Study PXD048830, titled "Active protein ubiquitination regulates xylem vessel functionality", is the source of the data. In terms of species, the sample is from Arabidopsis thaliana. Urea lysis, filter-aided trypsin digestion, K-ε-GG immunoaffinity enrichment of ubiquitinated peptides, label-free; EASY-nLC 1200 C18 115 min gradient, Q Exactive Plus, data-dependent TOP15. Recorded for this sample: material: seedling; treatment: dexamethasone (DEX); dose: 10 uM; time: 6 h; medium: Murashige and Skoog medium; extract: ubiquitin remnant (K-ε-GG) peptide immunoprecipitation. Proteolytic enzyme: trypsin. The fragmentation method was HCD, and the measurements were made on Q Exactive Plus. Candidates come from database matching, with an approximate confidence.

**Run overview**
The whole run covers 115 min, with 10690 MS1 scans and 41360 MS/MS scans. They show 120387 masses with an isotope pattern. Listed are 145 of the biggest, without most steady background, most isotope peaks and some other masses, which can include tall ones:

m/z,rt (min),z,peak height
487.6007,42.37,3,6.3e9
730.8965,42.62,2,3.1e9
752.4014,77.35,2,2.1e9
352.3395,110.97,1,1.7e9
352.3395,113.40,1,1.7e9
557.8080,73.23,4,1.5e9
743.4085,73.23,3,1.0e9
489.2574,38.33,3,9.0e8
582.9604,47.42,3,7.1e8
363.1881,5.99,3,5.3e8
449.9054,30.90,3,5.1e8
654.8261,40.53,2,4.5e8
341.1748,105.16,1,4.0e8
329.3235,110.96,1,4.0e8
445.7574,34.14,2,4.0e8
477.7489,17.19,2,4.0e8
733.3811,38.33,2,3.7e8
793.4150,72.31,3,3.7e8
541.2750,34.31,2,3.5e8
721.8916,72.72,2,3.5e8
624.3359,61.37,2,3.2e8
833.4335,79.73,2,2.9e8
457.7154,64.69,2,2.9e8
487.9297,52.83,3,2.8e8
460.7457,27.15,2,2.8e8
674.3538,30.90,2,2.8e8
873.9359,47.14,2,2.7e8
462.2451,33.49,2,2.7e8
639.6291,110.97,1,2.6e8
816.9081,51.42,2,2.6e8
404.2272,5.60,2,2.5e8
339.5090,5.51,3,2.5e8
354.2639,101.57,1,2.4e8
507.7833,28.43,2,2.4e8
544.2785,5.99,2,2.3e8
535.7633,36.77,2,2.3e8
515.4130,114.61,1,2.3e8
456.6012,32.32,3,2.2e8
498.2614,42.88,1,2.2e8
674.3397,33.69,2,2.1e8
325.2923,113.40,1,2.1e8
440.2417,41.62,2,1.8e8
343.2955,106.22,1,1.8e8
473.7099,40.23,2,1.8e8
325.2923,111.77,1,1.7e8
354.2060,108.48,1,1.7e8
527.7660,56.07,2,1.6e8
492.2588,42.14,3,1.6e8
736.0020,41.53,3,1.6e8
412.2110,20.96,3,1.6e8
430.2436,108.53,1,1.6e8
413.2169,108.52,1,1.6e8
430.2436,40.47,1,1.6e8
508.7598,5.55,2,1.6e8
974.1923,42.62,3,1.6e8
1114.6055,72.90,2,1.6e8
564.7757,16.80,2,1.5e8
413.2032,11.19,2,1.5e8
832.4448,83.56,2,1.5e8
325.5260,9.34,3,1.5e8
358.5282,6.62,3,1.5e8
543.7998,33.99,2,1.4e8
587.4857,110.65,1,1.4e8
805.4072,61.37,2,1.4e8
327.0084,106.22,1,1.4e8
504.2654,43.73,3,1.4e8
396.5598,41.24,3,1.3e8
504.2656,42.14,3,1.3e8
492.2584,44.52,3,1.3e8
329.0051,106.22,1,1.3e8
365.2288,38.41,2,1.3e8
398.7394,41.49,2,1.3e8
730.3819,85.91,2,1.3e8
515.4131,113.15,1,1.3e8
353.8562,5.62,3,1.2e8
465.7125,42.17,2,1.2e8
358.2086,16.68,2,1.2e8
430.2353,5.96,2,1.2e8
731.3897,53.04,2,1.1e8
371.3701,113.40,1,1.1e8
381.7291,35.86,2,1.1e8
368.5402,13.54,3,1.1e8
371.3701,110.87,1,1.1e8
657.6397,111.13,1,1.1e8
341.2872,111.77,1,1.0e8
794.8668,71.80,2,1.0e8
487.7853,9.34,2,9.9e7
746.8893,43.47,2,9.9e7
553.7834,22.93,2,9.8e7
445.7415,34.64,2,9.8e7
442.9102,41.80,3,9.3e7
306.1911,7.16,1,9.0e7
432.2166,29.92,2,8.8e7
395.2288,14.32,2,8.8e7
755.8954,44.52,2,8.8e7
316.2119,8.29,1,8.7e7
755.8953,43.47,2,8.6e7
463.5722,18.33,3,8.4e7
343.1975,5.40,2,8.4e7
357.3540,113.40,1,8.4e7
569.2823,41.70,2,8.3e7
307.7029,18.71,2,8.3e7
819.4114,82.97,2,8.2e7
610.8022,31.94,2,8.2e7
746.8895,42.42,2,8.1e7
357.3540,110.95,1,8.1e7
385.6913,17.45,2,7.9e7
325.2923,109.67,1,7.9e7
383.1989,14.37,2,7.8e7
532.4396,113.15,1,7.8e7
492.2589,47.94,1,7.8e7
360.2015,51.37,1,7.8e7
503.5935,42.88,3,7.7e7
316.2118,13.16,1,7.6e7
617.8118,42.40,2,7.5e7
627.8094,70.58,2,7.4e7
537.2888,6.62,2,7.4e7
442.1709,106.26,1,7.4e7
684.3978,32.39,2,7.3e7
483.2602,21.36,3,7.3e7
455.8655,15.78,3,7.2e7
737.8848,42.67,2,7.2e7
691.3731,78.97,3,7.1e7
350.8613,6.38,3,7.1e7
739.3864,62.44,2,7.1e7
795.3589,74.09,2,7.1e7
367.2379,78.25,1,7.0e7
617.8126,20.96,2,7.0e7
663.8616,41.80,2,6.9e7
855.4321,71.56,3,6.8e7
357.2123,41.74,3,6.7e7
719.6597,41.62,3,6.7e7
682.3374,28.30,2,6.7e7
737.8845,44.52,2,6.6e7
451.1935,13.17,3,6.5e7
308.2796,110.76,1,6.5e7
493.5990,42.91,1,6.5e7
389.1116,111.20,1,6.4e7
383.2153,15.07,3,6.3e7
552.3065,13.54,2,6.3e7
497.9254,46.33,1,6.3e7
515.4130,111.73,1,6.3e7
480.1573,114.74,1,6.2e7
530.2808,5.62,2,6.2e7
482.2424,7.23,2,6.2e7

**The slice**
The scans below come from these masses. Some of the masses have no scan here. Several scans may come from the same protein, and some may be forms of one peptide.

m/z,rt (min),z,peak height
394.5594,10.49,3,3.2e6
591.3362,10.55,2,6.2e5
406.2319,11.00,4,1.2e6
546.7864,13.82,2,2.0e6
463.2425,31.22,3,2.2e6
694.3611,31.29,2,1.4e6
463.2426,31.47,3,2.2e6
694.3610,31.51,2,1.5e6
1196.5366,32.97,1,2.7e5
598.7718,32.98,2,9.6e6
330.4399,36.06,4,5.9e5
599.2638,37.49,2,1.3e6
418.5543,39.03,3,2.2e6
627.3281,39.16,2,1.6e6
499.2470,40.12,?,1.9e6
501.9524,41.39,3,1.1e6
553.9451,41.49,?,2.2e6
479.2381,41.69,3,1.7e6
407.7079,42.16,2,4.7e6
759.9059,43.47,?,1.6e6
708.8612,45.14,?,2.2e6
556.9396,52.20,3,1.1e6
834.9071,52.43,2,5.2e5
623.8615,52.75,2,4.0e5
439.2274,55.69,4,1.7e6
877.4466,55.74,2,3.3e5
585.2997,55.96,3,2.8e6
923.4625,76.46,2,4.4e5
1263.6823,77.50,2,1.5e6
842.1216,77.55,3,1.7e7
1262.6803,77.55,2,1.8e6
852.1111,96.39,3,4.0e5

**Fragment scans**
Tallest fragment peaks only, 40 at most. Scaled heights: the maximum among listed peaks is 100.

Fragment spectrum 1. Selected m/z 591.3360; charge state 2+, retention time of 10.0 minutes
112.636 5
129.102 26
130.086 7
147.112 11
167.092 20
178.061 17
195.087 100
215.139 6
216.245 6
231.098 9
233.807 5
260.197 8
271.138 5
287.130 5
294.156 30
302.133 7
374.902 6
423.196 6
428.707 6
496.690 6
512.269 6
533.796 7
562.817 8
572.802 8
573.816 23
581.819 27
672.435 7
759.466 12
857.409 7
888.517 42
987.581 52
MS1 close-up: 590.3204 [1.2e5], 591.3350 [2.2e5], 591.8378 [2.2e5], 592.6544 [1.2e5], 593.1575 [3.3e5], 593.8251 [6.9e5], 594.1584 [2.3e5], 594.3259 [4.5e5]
Candidate sequences:
1. GHVESVAK[+114.0429]LK, confident, 99%
Identified fragments: 129.102 [y1-H2O]; 130.086 [y1-NH3]; 147.112 [y1]; 167.092 [a2]; 195.087 [b2]; 260.197 [y2]; 294.156 [b3]; 423.196 [b4]; 562.817 [y9^2]; 672.435 [y5]; 759.466 [y6]; 888.517 [y7]; 987.581 [y8]

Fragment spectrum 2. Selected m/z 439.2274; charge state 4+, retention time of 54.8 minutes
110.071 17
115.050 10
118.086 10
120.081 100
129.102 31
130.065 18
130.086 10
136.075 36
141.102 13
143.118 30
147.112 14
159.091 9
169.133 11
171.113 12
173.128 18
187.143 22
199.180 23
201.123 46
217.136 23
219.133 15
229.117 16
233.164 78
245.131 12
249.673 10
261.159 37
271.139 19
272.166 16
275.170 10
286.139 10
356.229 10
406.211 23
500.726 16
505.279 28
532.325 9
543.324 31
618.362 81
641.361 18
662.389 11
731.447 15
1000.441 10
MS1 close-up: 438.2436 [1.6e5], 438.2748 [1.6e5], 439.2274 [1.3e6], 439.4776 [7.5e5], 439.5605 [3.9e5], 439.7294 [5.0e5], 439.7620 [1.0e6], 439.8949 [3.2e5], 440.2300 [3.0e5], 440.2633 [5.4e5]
Candidate sequences:
1. LK[+114.0429]GLDIDTAGHHYTV, fairly confident, 90%
Identified fragments: 110.071 [imm H]; 118.086 [y1]; 136.075 [imm Y]; 201.123 [y2-H2O]; 219.133 [y2]; 356.229 [b2]; 500.726 [y9^2]; 641.361 [b5]; 1000.441 [y9]

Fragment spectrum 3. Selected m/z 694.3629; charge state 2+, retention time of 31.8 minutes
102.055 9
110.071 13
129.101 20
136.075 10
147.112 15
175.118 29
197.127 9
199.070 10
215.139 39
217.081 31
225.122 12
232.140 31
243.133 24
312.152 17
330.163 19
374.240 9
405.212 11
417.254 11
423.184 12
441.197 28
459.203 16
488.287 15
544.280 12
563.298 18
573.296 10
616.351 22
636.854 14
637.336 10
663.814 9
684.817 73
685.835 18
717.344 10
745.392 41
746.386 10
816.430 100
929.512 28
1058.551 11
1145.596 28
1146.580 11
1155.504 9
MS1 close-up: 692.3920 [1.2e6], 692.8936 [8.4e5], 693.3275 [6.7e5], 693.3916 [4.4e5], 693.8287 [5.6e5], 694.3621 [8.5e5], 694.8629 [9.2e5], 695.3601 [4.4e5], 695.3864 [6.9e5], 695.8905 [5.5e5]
Candidate sequences:
1. ELSEIAEQAK[+114.0429]R, confident, 99%
Identified fragments: 102.055 [a1]; 175.118 [y1]; 199.070 [internal SE-H2O]; 215.139 [a2]; 217.081 [internal SE]; 225.122 [b2-H2O]; 243.133 [b2]; 312.152 [b3-H2O]; 330.163 [b3]; 417.254 [y2]; 441.197 [b4-H2O]; 459.203 [b4]; 488.287 [y3]; 573.296 [y9^2]; 616.351 [y4]; 745.392 [y5]; 816.430 [y6]; 929.512 [y7]; 1058.551 [y8]; 1145.596 [y9]

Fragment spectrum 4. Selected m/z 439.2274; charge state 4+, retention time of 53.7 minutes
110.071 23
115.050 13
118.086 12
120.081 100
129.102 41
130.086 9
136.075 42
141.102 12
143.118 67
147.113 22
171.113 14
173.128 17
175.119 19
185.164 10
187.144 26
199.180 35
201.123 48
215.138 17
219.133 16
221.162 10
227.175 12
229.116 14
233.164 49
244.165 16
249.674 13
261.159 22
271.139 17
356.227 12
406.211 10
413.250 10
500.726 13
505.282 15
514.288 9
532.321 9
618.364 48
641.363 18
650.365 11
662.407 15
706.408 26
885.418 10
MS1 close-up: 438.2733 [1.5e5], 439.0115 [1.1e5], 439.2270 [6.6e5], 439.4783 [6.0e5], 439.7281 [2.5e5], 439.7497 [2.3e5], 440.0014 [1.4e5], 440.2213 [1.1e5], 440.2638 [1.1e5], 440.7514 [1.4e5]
The same precursor as scan 2. The peaks in common include scan 2's b2, b5, y1, y2 and y9^2.
Candidate sequences:
1. LK[+114.0429]GLDIDTAGHHYTV, confident, 99%
Identified fragments: 110.071 [imm H]; 118.086 [y1]; 136.075 [imm Y]; 201.123 [y2-H2O]; 219.133 [y2]; 356.227 [b2]; 413.250 [b3]; 500.726 [y9^2]; 641.363 [b5]; 885.418 [y8]

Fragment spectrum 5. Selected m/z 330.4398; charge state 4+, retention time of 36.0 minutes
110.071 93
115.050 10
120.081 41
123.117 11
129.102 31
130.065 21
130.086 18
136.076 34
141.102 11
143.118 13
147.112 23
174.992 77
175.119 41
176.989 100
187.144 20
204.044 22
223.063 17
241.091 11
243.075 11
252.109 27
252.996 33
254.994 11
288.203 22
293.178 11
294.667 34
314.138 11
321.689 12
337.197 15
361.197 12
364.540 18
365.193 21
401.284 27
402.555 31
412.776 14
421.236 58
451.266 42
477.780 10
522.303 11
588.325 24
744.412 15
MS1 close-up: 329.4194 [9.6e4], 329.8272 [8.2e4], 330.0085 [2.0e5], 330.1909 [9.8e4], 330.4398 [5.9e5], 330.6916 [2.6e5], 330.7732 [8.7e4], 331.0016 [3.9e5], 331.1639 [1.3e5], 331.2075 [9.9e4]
Candidate sequences:
1. IGGHLPGVHYIR, confident, 99%
Identified fragments: 110.071 [imm H]; 115.050 [internal GG]; 136.076 [imm Y]; 143.118 [a2]; 175.119 [y1]; 252.109 [internal GGH]; 288.203 [y2]; 294.667 [y4^2]; 337.197 [a4]; 364.540 [y9^3]; 365.193 [b4]; 402.555 [y11^3]; 421.236 [y7^2]; 451.266 [y3]; 477.780 [y8^2]; 588.325 [y4]; 744.412 [y6]

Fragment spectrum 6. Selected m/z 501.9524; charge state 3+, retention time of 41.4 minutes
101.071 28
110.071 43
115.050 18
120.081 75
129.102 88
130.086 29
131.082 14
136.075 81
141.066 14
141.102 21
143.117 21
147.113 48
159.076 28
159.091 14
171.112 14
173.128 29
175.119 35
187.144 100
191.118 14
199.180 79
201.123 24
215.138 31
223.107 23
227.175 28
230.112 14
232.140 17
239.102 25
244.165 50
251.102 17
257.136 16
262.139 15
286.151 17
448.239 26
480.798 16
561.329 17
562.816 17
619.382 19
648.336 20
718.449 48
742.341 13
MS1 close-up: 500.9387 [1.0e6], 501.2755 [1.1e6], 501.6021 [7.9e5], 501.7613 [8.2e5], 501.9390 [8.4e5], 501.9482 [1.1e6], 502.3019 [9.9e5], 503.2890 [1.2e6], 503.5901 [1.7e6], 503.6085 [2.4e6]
Candidate sequences:
1. TGTLTLNK[+114.0429]LSVDK, fairly confident, 85%
Identified fragments: 129.102 [y1-H2O]; 130.086 [y1-NH3]; 131.082 [a2]; 141.066 [b2-H2O]; 147.113 [y1]; 159.076 [b2]; 262.139 [y2]; 448.239 [y4]

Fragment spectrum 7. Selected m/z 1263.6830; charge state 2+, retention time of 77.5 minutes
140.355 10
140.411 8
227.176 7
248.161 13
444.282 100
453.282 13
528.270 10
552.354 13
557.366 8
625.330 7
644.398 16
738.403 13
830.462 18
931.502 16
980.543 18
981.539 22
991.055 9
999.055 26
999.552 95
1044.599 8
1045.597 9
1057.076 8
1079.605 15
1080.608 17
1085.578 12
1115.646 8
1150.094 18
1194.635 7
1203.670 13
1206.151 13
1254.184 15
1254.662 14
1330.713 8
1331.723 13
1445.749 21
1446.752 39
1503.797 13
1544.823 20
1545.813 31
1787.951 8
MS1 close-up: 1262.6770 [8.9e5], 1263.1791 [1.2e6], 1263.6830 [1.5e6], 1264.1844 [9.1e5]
Candidate sequences:
1. LLEGDPLK[+114.0429]VDQSALTGESLPVTK selected as M+2, confident, 98%
Identified fragments: 227.176 [b2]; 248.161 [y2]; 444.282 [y4]; 453.282 [internal PLK[+114.0429]]; 528.270 [b5]; 552.354 [internal PLK[+114.0429]V]; 557.366 [y5]; 625.330 [b6]; 644.398 [y6]; 738.403 [b7]; 830.462 [y8]; 931.502 [y9]; 980.543 [b8]; 981.539 [b8 isotope]; 999.055 [y18^2]; 999.552 [y18^2 isotope]; 1044.599 [y10]; 1045.597 [y10 isotope]; 1079.605 [b9]; 1080.608 [b9 isotope]; 1115.646 [y11]; 1194.635 [b10]; 1206.151 [y22^2]; 1254.184 [precursor-NH3^2]; 1330.713 [y13]; 1331.723 [y13 isotope]; 1445.749 [y14]; 1446.752 [y14 isotope]; 1544.823 [y15]; 1545.813 [y15 isotope]

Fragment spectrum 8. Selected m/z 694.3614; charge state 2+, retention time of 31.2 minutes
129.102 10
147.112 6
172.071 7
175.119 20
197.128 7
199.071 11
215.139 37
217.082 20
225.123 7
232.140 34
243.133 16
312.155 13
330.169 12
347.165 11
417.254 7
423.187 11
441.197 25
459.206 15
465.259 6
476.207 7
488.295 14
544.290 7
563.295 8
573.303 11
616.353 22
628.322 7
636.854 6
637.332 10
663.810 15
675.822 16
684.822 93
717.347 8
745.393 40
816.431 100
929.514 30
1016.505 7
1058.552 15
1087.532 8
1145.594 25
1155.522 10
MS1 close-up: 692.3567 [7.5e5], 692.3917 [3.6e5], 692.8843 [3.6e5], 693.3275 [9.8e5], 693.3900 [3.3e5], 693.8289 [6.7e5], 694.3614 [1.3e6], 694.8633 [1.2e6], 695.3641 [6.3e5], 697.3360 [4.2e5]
The same precursor as scan 3. The peaks in common include scan 3's y3, y4, y5, y6, y7, y8, y9 and y9^2.
Candidate sequences:
1. ELSEIAEQAK[+114.0429]R, confident, 99%
Identified fragments: 175.119 [y1]; 199.071 [internal SE-H2O]; 215.139 [a2]; 217.082 [internal SE]; 225.123 [b2-H2O]; 243.133 [b2]; 312.155 [b3-H2O]; 330.169 [b3]; 417.254 [y2]; 441.197 [b4-H2O]; 459.206 [b4]; 465.259 [y7^2]; 488.295 [y3]; 573.303 [y9^2]; 616.353 [y4]; 745.393 [y5]; 816.431 [y6]; 929.514 [y7]; 1058.552 [y8]; 1145.594 [y9]

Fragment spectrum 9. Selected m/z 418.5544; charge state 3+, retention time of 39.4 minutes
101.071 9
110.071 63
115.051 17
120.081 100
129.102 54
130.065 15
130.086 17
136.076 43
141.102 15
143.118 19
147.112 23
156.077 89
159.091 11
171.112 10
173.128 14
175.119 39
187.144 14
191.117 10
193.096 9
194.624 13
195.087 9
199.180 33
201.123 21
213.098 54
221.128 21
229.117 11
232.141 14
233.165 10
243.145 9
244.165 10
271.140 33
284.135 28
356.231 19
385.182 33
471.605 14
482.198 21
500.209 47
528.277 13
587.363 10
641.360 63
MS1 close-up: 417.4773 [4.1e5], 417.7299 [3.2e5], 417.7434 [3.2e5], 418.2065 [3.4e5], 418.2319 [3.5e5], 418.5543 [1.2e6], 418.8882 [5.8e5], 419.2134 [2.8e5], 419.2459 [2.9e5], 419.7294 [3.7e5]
Against scan 2, the neutral mass is about 500.24 Da lighter. Shared peaks include scan 2's b2 and b5. Moved by the same mass: scan 2's y9 to 500.209 (y5 here).
Candidate sequences:
1. LK[+114.0429]GLDIDTAGH, confident, 99%
Identified fragments: 110.071 [imm H]; 143.118 [internal GL-CO]; 156.077 [y1]; 171.112 [internal GL]; 193.096 [y4^2]; 195.087 [y2-H2O]; 201.123 [internal LD-CO]; 213.098 [y2]; 229.117 [internal LD]; 284.135 [y3]; 356.231 [b2]; 385.182 [y4]; 482.198 [y5-H2O]; 500.209 [y5]; 528.277 [internal K[+114.0429]GLD]; 641.360 [b5]

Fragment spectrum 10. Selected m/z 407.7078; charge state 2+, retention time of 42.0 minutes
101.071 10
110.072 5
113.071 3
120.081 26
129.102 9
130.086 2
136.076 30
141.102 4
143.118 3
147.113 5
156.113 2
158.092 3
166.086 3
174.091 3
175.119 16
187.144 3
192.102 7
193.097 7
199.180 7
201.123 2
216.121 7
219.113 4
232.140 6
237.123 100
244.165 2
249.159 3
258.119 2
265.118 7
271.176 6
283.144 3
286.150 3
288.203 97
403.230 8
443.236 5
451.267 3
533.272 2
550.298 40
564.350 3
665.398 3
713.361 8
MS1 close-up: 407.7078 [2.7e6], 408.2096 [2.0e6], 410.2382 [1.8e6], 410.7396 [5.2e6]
Candidate sequences:
1. TYFANAK, leaning, 80%
Identified fragments: 120.081 [imm F]; 129.102 [y1-H2O]; 130.086 [y1-NH3]; 136.076 [imm Y]; 147.113 [y1]; 201.123 [y2-NH3]; 219.113 [internal FA]; 237.123 [a2]; 265.118 [b2]; 403.230 [y4]; 533.272 [y5-NH3]; 550.298 [y5]; 713.361 [y6]

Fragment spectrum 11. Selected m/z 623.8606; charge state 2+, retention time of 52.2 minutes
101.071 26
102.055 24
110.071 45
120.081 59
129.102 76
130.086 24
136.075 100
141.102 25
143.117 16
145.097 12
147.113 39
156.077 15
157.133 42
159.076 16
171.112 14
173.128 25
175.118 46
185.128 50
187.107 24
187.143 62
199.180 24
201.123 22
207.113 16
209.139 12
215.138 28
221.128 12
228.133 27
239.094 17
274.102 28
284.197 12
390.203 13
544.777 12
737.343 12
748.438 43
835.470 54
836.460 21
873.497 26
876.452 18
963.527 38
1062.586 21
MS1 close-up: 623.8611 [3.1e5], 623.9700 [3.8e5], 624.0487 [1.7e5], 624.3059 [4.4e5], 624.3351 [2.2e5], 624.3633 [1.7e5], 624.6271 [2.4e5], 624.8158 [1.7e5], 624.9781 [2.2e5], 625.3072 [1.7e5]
Candidate sequences:
1. AIVQSPTYIVR, fairly confident, 90%
Identified fragments: 101.071 [imm Q]; 136.075 [imm Y]; 157.133 [a2]; 175.118 [y1]; 185.128 [b2]; 284.197 [b3]; 748.438 [y6]; 835.470 [y7]; 963.527 [y8]; 1062.586 [y9]

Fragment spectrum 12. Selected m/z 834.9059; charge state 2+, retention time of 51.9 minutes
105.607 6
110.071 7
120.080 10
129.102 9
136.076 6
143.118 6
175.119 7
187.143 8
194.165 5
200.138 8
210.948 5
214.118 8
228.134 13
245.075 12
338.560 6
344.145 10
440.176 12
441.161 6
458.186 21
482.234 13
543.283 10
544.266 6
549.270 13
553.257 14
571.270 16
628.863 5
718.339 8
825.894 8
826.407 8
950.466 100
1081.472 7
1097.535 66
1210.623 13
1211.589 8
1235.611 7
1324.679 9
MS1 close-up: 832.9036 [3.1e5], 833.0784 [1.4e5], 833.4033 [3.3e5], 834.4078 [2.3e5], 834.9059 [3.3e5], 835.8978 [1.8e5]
Candidate sequences:
1. EDVNIFPEK[+114.0429]GSYR selected as M+1, confident, 99%
Identified fragments: 120.080 [imm F]; 136.076 [imm Y]; 175.119 [y1]; 200.138 [internal NI-CO]; 214.118 [internal VN]; 228.134 [internal NI]; 245.075 [b2]; 344.145 [b3]; 440.176 [b4-H2O]; 441.161 [b4-NH3]; 458.186 [b4]; 482.234 [y4]; 549.270 [y8^2]; 553.257 [b5-H2O]; 571.270 [b5]; 718.339 [b6]; 825.894 [precursor-NH3^2]; 950.466 [y7]; 1097.535 [y8]; 1210.623 [y9]

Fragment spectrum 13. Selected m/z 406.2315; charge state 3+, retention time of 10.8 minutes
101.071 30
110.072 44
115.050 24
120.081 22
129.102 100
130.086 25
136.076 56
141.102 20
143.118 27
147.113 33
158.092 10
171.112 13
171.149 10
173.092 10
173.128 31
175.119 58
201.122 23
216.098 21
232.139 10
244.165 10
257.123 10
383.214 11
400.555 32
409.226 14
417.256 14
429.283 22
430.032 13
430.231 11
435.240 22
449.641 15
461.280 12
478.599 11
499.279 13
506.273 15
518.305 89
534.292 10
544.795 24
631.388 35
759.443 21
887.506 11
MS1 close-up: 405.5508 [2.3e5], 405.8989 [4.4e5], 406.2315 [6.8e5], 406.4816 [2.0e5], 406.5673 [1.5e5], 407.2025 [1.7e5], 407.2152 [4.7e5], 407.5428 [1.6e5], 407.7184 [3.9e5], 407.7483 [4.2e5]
Candidate sequences:
1. LSQQGAITK[+114.0429]R selected as M+1, confident, 99%
Identified fragments: 101.071 [imm Q]; 158.092 [y1-NH3]; 173.128 [a2]; 175.119 [y1]; 201.122 [b2]; 257.123 [internal QGA]; 417.256 [y2]; 499.279 [y8-H2O^2]; 518.305 [y3]; 631.388 [y4]; 759.443 [y6]; 887.506 [y7]

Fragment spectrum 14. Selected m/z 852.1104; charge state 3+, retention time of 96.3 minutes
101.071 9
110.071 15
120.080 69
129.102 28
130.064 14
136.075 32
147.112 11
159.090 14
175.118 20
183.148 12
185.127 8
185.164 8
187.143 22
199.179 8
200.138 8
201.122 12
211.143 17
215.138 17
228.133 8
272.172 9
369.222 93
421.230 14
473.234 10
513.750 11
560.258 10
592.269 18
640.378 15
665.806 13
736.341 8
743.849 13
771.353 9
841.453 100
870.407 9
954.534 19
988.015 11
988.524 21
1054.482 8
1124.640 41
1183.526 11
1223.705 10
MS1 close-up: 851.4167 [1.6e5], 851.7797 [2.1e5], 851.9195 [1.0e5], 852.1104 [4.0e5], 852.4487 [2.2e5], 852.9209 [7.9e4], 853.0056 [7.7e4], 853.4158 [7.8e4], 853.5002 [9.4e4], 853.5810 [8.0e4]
Candidate sequences:
1. TK[+114.0429]ESPGGPWEFVGLLPLFDPPR selected as M+1, confident, 99%
Identified fragments: 120.080 [imm F]; 159.090 [imm W]; 175.118 [y1]; 183.148 [internal LP-CO]; 211.143 [internal LP]; 272.172 [y2]; 369.222 [y3]; 421.230 [y7^2]; 473.234 [b3]; 560.258 [b4]; 592.269 [b10^2]; 665.806 [b11^2]; 743.849 [b13^2]; 771.353 [b7]; 841.453 [y7]; 954.534 [y8]; 988.524 [y18-H2O^2]; 1054.482 [b9]; 1124.640 [y10]; 1183.526 [b10]; 1223.705 [y11]

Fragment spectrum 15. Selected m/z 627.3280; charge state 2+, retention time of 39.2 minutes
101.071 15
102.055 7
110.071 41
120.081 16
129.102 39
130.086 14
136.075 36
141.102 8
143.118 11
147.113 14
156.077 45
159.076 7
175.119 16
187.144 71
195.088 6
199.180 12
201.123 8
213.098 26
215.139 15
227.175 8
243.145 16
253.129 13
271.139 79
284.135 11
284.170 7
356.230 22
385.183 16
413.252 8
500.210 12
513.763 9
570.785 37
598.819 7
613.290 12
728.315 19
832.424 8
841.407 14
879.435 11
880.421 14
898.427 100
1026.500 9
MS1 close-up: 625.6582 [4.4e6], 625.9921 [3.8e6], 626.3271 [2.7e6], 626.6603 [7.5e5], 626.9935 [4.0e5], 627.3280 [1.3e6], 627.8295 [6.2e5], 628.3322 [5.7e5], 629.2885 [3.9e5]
The same neutral mass as scan 9, in a different charge state and at about the same time. The peaks in common include that scan's b2, y1, y2, y3, y4 and y5.
Candidate sequences:
1. LK[+114.0429]GLDIDTAGH, confident, 99%
Identified fragments: 110.071 [imm H]; 156.077 [y1]; 195.088 [y2-H2O]; 213.098 [y2]; 284.135 [y3]; 356.230 [b2]; 385.183 [y4]; 413.252 [b3]; 500.210 [y5]; 570.785 [y10^2]; 613.290 [y6]; 728.315 [y7]; 841.407 [y8]; 880.421 [y9-H2O]; 898.427 [y9]

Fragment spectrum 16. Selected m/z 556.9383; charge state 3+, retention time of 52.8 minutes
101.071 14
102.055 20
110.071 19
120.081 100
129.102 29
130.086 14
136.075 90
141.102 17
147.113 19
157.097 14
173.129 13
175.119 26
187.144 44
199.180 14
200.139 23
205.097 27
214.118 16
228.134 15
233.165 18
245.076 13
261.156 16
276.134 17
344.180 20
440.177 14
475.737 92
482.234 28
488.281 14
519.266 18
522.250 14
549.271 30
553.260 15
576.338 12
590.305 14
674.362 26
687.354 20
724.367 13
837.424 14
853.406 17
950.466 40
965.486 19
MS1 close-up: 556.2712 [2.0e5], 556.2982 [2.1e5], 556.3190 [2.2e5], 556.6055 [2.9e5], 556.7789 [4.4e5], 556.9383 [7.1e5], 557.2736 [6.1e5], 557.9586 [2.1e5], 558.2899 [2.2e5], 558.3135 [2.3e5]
Candidate sequences:
1. EDVNIFPEK[+114.0429]GSYR selected as M+1, confident, 99%
Identified fragments: 102.055 [a1]; 120.081 [imm F]; 136.075 [imm Y]; 175.119 [y1]; 200.139 [internal NI-CO]; 214.118 [internal VN]; 228.134 [internal NI]; 233.165 [internal IF-CO]; 245.076 [b2]; 261.156 [internal IF]; 440.177 [b4-H2O]; 475.737 [y7^2]; 482.234 [y4]; 549.271 [y8^2]; 553.260 [b5-H2O]; 724.367 [y5]; 853.406 [y6]; 950.466 [y7]

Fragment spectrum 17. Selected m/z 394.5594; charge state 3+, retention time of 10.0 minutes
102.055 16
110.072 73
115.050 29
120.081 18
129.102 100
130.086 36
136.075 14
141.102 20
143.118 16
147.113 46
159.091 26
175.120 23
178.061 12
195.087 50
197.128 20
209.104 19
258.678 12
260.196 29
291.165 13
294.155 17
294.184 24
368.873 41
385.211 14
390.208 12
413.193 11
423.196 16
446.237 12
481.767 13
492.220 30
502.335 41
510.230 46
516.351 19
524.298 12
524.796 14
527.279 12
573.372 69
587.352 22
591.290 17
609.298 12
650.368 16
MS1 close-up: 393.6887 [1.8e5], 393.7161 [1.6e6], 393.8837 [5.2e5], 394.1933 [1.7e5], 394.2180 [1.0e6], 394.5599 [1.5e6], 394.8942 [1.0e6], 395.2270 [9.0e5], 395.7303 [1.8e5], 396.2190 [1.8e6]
Same neutral mass as scan 1, in a different charge state and at about the same time. Shared peaks include scan 1's b2, b3, b4, y1 and y2.
Candidate sequences:
1. GHVESVAK[+114.0429]LK, confident, 99%
Identified fragments: 102.055 [imm E]; 110.072 [imm H]; 129.102 [y1-H2O]; 130.086 [y1-NH3]; 147.113 [y1]; 195.087 [b2]; 260.196 [y2]; 294.155 [b3]; 423.196 [b4]; 492.220 [b5-H2O]; 502.335 [y3]; 510.230 [b5]; 573.372 [y4]; 591.290 [b6-H2O]; 609.298 [b6]

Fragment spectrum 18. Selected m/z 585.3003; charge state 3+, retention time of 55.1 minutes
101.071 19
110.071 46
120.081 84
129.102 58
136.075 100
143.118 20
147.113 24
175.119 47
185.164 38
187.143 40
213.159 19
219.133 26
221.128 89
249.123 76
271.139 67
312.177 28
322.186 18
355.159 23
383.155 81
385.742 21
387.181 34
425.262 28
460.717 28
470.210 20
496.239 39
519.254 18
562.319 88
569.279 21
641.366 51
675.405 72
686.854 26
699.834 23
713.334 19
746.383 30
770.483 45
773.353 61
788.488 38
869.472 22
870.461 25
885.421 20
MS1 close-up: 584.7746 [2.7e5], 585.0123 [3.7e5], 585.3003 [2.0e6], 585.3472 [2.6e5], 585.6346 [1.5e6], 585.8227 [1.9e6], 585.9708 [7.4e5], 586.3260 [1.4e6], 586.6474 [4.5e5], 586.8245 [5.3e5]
Same neutral mass as scan 4, in a different charge state. Recurring here: scan 4's b5, y2 and y8.
Candidate sequences:
1. LK[+114.0429]GLDIDTAGHHYTV, confident, 99%
Identified fragments: 110.071 [imm H]; 136.075 [imm Y]; 219.133 [y2]; 312.177 [b5-H2O^2]; 519.254 [y4]; 641.366 [b5]; 686.854 [b12^2]; 699.834 [y13^2]; 713.334 [y6]; 869.472 [b7]; 885.421 [y8]

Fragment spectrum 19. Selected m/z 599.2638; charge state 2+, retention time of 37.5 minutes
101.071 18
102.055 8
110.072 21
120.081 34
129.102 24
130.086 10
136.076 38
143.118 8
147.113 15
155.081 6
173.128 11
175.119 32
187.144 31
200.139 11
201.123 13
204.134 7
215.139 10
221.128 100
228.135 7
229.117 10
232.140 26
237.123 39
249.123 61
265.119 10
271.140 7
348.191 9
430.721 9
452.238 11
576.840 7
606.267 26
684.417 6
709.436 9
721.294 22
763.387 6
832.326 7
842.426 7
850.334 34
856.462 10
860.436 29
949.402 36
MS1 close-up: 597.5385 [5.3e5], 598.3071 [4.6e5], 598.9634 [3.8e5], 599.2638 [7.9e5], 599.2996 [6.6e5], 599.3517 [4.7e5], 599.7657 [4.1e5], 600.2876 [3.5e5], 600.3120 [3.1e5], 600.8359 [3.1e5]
Candidate sequences:
1. TFVEN[+0.9840]GMADGR, confident, 99%
Identified fragments: 102.055 [imm E]; 120.081 [imm F]; 175.119 [y1]; 201.123 [internal VE-CO]; 221.128 [a2]; 229.117 [internal VE]; 232.140 [y2]; 249.123 [b2]; 348.191 [b3]; 606.267 [y6]; 721.294 [y7]; 832.326 [y8-H2O]; 850.334 [y8]; 949.402 [y9]

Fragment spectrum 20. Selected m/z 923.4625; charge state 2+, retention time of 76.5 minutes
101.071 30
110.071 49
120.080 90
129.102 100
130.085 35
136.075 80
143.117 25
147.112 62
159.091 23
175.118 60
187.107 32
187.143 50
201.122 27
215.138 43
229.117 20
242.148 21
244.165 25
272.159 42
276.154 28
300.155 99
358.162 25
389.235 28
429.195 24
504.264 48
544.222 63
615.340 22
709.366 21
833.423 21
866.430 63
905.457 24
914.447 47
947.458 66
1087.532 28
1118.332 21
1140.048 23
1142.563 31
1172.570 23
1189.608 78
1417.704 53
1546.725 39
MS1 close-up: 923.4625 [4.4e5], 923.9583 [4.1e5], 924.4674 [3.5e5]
Candidate sequences:
1. [+42.0106]-SGLEDIK[+114.0429]NETVDLEK, fairly confident, 90%
Identified fragments: 129.102 [y1-H2O]; 130.085 [y1-NH3]; 147.112 [y1]; 201.122 [internal TV]; 229.117 [internal DI]; 272.159 [a3]; 276.154 [y2]; 300.155 [b3]; 358.162 [internal LED]; 389.235 [y3]; 429.195 [b4]; 504.264 [y4]; 544.222 [b5]; 709.366 [y11^2]; 833.423 [y7]; 914.447 [precursor-H2O^2]; 947.458 [y8]; 1172.570 [y9-NH3]; 1189.608 [y9]; 1417.704 [y11]

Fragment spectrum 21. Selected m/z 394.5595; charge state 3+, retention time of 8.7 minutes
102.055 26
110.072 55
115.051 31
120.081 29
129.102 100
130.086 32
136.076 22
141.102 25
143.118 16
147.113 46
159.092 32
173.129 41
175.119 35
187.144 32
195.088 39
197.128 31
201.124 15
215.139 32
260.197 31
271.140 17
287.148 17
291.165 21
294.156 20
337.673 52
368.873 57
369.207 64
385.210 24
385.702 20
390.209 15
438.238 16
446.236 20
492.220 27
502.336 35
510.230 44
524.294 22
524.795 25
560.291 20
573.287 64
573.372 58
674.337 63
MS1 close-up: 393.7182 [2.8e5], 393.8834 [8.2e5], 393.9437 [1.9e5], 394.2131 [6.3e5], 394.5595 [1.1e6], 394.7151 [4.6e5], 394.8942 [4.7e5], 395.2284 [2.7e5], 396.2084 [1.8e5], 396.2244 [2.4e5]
Same precursor as scan 17. Recurring here: scan 17's b2, b3, b5, y1, y2, y3 and y4.
Candidate sequences:
1. GHVESVAK[+114.0429]LK, confident, 99%
Identified fragments: 102.055 [imm E]; 110.072 [imm H]; 129.102 [y1-H2O]; 130.086 [y1-NH3]; 147.113 [y1]; 195.088 [b2]; 260.197 [y2]; 294.156 [b3]; 492.220 [b5-H2O]; 502.336 [y3]; 510.230 [b5]; 573.372 [y4]

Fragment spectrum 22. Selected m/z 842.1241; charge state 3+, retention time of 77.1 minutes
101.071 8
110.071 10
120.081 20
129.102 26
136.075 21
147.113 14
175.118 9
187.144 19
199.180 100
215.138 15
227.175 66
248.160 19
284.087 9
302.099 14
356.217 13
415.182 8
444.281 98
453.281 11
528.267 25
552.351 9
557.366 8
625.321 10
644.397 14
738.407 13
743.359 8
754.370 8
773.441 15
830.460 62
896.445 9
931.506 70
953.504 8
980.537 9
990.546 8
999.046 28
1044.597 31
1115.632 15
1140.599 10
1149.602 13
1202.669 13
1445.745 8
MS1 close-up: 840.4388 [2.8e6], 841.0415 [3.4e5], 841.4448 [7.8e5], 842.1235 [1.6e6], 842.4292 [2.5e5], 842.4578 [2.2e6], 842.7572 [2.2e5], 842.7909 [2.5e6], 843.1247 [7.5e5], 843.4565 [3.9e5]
Candidate sequences:
1. LLEGDPLK[+114.0429]VDQSALTGESLPVTK, confident, 99%
Identified fragments: 101.071 [imm Q]; 129.102 [y1-H2O]; 147.113 [y1]; 187.144 [internal LT-CO]; 199.180 [a2]; 215.138 [internal LT]; 227.175 [b2]; 248.160 [y2]; 284.087 [internal EGD-H2O]; 302.099 [internal EGD]; 356.217 [b3]; 415.182 [internal LEGD]; 444.281 [y4]; 453.281 [internal PLK[+114.0429]]; 528.267 [b5]; 552.351 [internal PLK[+114.0429]V]; 557.366 [y5]; 625.321 [b6]; 644.397 [y6]; 738.407 [b7]; 773.441 [y7]; 830.460 [y8]; 931.506 [y9]; 980.537 [b8]; 990.546 [y18-NH3^2]; 999.046 [y18^2]; 1044.597 [y10]; 1115.632 [y11]; 1140.599 [y21-H2O^2]; 1149.602 [y21^2]; 1202.669 [y12]; 1445.745 [y14]

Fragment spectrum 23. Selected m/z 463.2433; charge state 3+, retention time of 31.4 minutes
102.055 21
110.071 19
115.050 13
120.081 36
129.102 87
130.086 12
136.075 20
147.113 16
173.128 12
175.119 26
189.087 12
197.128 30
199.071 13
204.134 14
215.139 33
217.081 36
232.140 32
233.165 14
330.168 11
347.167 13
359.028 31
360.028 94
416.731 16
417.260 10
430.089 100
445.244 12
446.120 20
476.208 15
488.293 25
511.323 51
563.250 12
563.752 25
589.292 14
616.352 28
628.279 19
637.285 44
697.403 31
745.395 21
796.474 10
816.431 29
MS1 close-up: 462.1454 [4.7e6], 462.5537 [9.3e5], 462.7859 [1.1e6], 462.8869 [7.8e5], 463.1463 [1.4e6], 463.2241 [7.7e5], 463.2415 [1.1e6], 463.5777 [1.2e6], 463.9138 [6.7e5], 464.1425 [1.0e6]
The same neutral mass as scan 8, at another charge and at about the same time. Shared peaks include scan 8's b3, y1, y2, y3, y4, y5 and y6.
Candidate sequences:
1. ELSEIAEQAK[+114.0429]R, confident, 98%
Identified fragments: 102.055 [a1]; 175.119 [y1]; 215.139 [a2]; 330.168 [b3]; 417.260 [y2]; 488.293 [y3]; 616.352 [y4]; 745.395 [y5]; 816.431 [y6]

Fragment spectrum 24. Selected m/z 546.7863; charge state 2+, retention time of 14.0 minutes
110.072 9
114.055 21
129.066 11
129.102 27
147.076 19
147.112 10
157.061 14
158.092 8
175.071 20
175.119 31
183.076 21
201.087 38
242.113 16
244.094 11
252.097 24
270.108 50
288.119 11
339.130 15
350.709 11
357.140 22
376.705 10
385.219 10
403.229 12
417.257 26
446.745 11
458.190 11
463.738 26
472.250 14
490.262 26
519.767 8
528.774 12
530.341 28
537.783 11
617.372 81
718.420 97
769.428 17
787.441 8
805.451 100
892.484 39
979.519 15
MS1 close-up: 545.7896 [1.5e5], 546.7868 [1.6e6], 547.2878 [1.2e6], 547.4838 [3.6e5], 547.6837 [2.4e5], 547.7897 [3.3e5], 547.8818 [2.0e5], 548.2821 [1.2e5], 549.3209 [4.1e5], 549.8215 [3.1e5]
Candidate sequences:
1. [+42.0106]-ASSSTSLK[+114.0429]R, confident, 99%
Identified fragments: 114.055 [b1]; 147.076 [internal SS-CO]; 157.061 [internal SS-H2O]; 158.092 [y1-NH3]; 175.071 [internal SS]; 175.119 [y1]; 183.076 [b2-H2O]; 201.087 [b2]; 270.108 [b3-H2O]; 288.119 [b3]; 350.709 [y5-H2O^2]; 357.140 [b4-H2O]; 403.229 [y6^2]; 417.257 [y2]; 446.745 [y7^2]; 458.190 [b5-H2O]; 490.262 [y8^2]; 530.341 [y3]; 537.783 [precursor-H2O^2]; 617.372 [y4]; 718.420 [y5]; 787.441 [y6-H2O]; 805.451 [y6]; 892.484 [y7]; 979.519 [y8]

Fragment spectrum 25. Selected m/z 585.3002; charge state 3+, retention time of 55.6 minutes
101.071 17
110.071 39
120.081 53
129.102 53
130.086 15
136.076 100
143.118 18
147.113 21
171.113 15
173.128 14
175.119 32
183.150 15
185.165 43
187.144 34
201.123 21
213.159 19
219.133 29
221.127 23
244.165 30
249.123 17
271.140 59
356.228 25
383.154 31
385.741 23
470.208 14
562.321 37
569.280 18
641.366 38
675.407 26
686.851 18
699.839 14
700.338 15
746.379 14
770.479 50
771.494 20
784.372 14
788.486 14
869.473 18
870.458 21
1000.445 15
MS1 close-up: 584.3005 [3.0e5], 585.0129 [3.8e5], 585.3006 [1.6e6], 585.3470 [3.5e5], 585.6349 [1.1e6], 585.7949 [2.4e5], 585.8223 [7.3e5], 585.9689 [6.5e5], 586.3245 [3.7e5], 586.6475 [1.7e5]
Same precursor as scan 18. Shared peaks include that scan's b5, b7, b12^2, y2 and y13^2.
Candidate sequences:
1. LK[+114.0429]GLDIDTAGHHYTV, confident, 99%
Identified fragments: 110.071 [imm H]; 136.076 [imm Y]; 201.123 [y2-H2O]; 219.133 [y2]; 356.228 [b2]; 641.366 [b5]; 686.851 [b12^2]; 699.839 [y13^2]; 700.338 [y13^2 isotope]; 784.372 [y7]; 869.473 [b7]; 1000.445 [y9]

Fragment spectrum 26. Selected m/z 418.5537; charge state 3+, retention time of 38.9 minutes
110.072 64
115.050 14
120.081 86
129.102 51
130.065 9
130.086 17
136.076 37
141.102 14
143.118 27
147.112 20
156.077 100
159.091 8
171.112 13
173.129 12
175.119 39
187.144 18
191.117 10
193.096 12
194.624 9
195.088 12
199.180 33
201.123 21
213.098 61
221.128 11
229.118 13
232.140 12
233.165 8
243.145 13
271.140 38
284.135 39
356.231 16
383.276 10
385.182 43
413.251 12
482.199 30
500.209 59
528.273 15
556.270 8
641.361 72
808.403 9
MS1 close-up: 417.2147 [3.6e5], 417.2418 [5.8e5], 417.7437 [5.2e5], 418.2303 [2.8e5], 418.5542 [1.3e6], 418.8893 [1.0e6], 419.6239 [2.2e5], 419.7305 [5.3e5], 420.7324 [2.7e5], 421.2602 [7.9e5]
Same precursor as scan 9. Shared peaks include scan 9's b2, b5, y1, y2, y3, y4, y4^2 and y5.
Candidate sequences:
1. LK[+114.0429]GLDIDTAGH, confident, 99%
Identified fragments: 110.072 [imm H]; 143.118 [internal GL-CO]; 156.077 [y1]; 171.112 [internal GL]; 193.096 [y4^2]; 195.088 [y2-H2O]; 201.123 [internal LD-CO]; 213.098 [y2]; 229.118 [internal LD]; 284.135 [y3]; 356.231 [b2]; 385.182 [y4]; 413.251 [b3]; 482.199 [y5-H2O]; 500.209 [y5]; 528.273 [internal K[+114.0429]GLD]; 641.361 [b5]

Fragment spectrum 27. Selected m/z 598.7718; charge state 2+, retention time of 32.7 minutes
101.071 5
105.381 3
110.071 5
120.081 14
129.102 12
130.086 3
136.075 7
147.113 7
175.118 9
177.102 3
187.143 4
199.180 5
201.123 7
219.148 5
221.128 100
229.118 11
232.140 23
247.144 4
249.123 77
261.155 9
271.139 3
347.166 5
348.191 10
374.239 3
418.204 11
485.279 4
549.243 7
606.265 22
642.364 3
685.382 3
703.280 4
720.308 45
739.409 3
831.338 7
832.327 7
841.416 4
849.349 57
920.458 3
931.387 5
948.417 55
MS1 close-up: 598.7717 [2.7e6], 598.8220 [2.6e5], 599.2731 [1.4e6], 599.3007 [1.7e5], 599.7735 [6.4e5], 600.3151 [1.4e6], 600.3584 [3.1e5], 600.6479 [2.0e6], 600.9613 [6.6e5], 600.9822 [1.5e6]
Against scan 19, the neutral mass is about 0.98 Da lighter. The peaks in common include scan 19's b2, b3, y1, y2 and y6. Moved by the same mass: that scan's y7 to 720.308, y8 to 849.349, y9 to 948.417.
Candidate sequences:
1. TFVENGMADGR, confident, 99%
Identified fragments: 120.081 [imm F]; 175.118 [y1]; 201.123 [internal VE-CO]; 219.148 [internal FV-CO]; 221.128 [a2]; 229.118 [internal VE]; 232.140 [y2]; 247.144 [internal FV]; 249.123 [b2]; 347.166 [y3]; 348.191 [b3]; 418.204 [y4]; 549.243 [y5]; 606.265 [y6]; 703.280 [y7-NH3]; 720.308 [y7]; 831.338 [y8-H2O]; 832.327 [y8-NH3]; 849.349 [y8]; 931.387 [y9-NH3]; 948.417 [y9]

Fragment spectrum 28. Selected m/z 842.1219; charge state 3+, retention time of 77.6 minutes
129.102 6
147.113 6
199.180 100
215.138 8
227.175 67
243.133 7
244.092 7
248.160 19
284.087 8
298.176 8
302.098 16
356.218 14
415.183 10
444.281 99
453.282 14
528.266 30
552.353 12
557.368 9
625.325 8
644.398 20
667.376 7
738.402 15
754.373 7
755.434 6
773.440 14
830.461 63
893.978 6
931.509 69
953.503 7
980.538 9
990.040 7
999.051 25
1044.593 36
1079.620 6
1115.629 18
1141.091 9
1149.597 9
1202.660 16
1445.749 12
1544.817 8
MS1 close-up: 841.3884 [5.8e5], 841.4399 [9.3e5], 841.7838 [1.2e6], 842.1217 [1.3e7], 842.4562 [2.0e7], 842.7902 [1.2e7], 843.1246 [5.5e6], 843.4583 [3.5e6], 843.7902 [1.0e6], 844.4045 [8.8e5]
Same precursor as scan 22. The peaks in common include that scan's y8, y9, y10, y11, y12, y14, y18^2 and y21^2.
Candidate sequences:
1. LLEGDPLK[+114.0429]VDQSALTGESLPVTK, confident, 99%
Identified fragments: 129.102 [y1-H2O]; 147.113 [y1]; 199.180 [a2]; 215.138 [internal LT]; 227.175 [b2]; 243.133 [internal LE]; 244.092 [internal DQ]; 248.160 [y2]; 284.087 [internal EGD-H2O]; 298.176 [internal SLP]; 302.098 [internal EGD]; 356.218 [b3]; 415.183 [internal LEGD]; 444.281 [y4]; 453.282 [internal PLK[+114.0429]]; 528.266 [b5]; 552.353 [internal PLK[+114.0429]V]; 557.368 [y5]; 644.398 [y6]; 667.376 [internal PLK[+114.0429]VD]; 738.402 [b7]; 755.434 [y7-H2O]; 773.440 [y7]; 830.461 [y8]; 893.978 [y16^2]; 931.509 [y9]; 980.538 [b8]; 990.040 [y18-H2O^2]; 999.051 [y18^2]; 1044.593 [y10]; 1115.629 [y11]; 1141.091 [y21-NH3^2]; 1149.597 [y21^2]; 1202.660 [y12]; 1445.749 [y14]; 1544.817 [y15]

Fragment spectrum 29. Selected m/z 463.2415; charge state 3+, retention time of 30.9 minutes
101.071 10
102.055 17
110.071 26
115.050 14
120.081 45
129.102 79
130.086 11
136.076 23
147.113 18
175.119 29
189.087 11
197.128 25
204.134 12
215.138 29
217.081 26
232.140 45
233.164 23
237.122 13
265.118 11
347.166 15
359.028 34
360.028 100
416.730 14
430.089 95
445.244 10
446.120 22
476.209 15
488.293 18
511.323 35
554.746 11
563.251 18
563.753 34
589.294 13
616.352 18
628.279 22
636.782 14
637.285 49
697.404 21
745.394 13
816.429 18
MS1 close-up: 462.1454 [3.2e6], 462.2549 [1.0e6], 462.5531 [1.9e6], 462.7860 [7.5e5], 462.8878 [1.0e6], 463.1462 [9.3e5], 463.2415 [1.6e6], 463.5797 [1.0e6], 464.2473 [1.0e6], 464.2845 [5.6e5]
Same precursor as scan 23. The peaks in common include scan 23's y1, y3, y4, y5 and y6.
Candidate sequences:
1. ELSEIAEQAK[+114.0429]R, fairly confident, 90%
Identified fragments: 101.071 [imm Q]; 102.055 [a1]; 175.119 [y1]; 215.138 [a2]; 488.293 [y3]; 616.352 [y4]; 745.394 [y5]; 816.429 [y6]

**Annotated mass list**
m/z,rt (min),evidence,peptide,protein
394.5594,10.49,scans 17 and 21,GHVESVAK[+114.0429]LK,AHA1
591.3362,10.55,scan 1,GHVESVAK[+114.0429]LK,AHA1
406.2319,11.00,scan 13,LSQQGAITK[+114.0429]R selected as M+1,AHA1 (or a close relative)
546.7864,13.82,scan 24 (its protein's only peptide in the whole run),[+42.0106]-ASSSTSLK[+114.0429]R,CPSF73-I (rests on one peptide)
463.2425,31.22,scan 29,ELSEIAEQAK[+114.0429]R,AHA1 (or a close relative)
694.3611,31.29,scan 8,ELSEIAEQAK[+114.0429]R,AHA1 (or a close relative)
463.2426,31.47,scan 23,ELSEIAEQAK[+114.0429]R,AHA1 (or a close relative)
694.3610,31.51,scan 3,ELSEIAEQAK[+114.0429]R,AHA1 (or a close relative)
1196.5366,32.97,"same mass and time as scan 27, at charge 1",TFVENGMADGR,MDAR5
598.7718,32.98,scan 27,TFVENGMADGR,MDAR5
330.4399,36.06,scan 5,IGGHLPGVHYIR,MDAR5
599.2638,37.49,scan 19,TFVEN[+0.9840]GMADGR,MDAR5
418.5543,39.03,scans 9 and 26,LK[+114.0429]GLDIDTAGH,AHA1
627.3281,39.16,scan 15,LK[+114.0429]GLDIDTAGH,AHA1
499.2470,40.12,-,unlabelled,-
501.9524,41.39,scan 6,TGTLTLNK[+114.0429]LSVDK,AHA1 (or a close relative)
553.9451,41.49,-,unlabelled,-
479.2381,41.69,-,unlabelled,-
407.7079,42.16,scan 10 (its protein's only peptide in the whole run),TYFANAK (uncertain),"At3g56470, if the peptide is right (rests on one peptide)"
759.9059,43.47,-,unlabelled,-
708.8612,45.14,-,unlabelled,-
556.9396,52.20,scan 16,EDVNIFPEK[+114.0429]GSYR selected as M+1,AHA1
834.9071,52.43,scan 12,EDVNIFPEK[+114.0429]GSYR selected as M+1,AHA1
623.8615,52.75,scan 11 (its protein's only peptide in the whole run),AIVQSPTYIVR,Peptidase A1 domain-containing protein (A0A384KZH7) (rests on one peptide)
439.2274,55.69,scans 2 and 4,LK[+114.0429]GLDIDTAGHHYTV,AHA1
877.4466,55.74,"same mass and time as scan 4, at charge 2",LK[+114.0429]GLDIDTAGHHYTV,AHA1
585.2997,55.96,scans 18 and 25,LK[+114.0429]GLDIDTAGHHYTV,AHA1
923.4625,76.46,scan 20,[+42.0106]-SGLEDIK[+114.0429]NETVDLEK,AHA1
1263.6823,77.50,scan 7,LLEGDPLK[+114.0429]VDQSALTGESLPVTK selected as M+2,AHA1 (or a close relative)
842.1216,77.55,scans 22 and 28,LLEGDPLK[+114.0429]VDQSALTGESLPVTK,AHA1 (or a close relative)
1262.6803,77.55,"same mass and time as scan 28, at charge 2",LLEGDPLK[+114.0429]VDQSALTGESLPVTK,AHA1 (or a close relative)
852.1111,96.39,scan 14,TK[+114.0429]ESPGGPWEFVGLLPLFDPPR selected as M+1,AHA1

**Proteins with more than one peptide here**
- Scans 1, 2, 3, 4, 6, 7, 8, 9, 12, 13, 14, 15, 16, 17, 18, 20, 21, 22, 23, 25, 26, 28 and 29: 10 peptides of ATPase 1, plasma membrane-type (AHA1, P20649). These scans cover residues 2-16, 168-190, 304-313, 331-343, 469-490, 889-912 and 927-949 of its 949 residues. 4 of the peptides could also come from a close relative.
- Scans 5, 19 and 27: 2 peptides of Monodehydroascorbate reductase, chloroplastic/mitochondrial (MDAR5, P92947). These scans cover residues 78-88 and 190-201 of its 493 residues.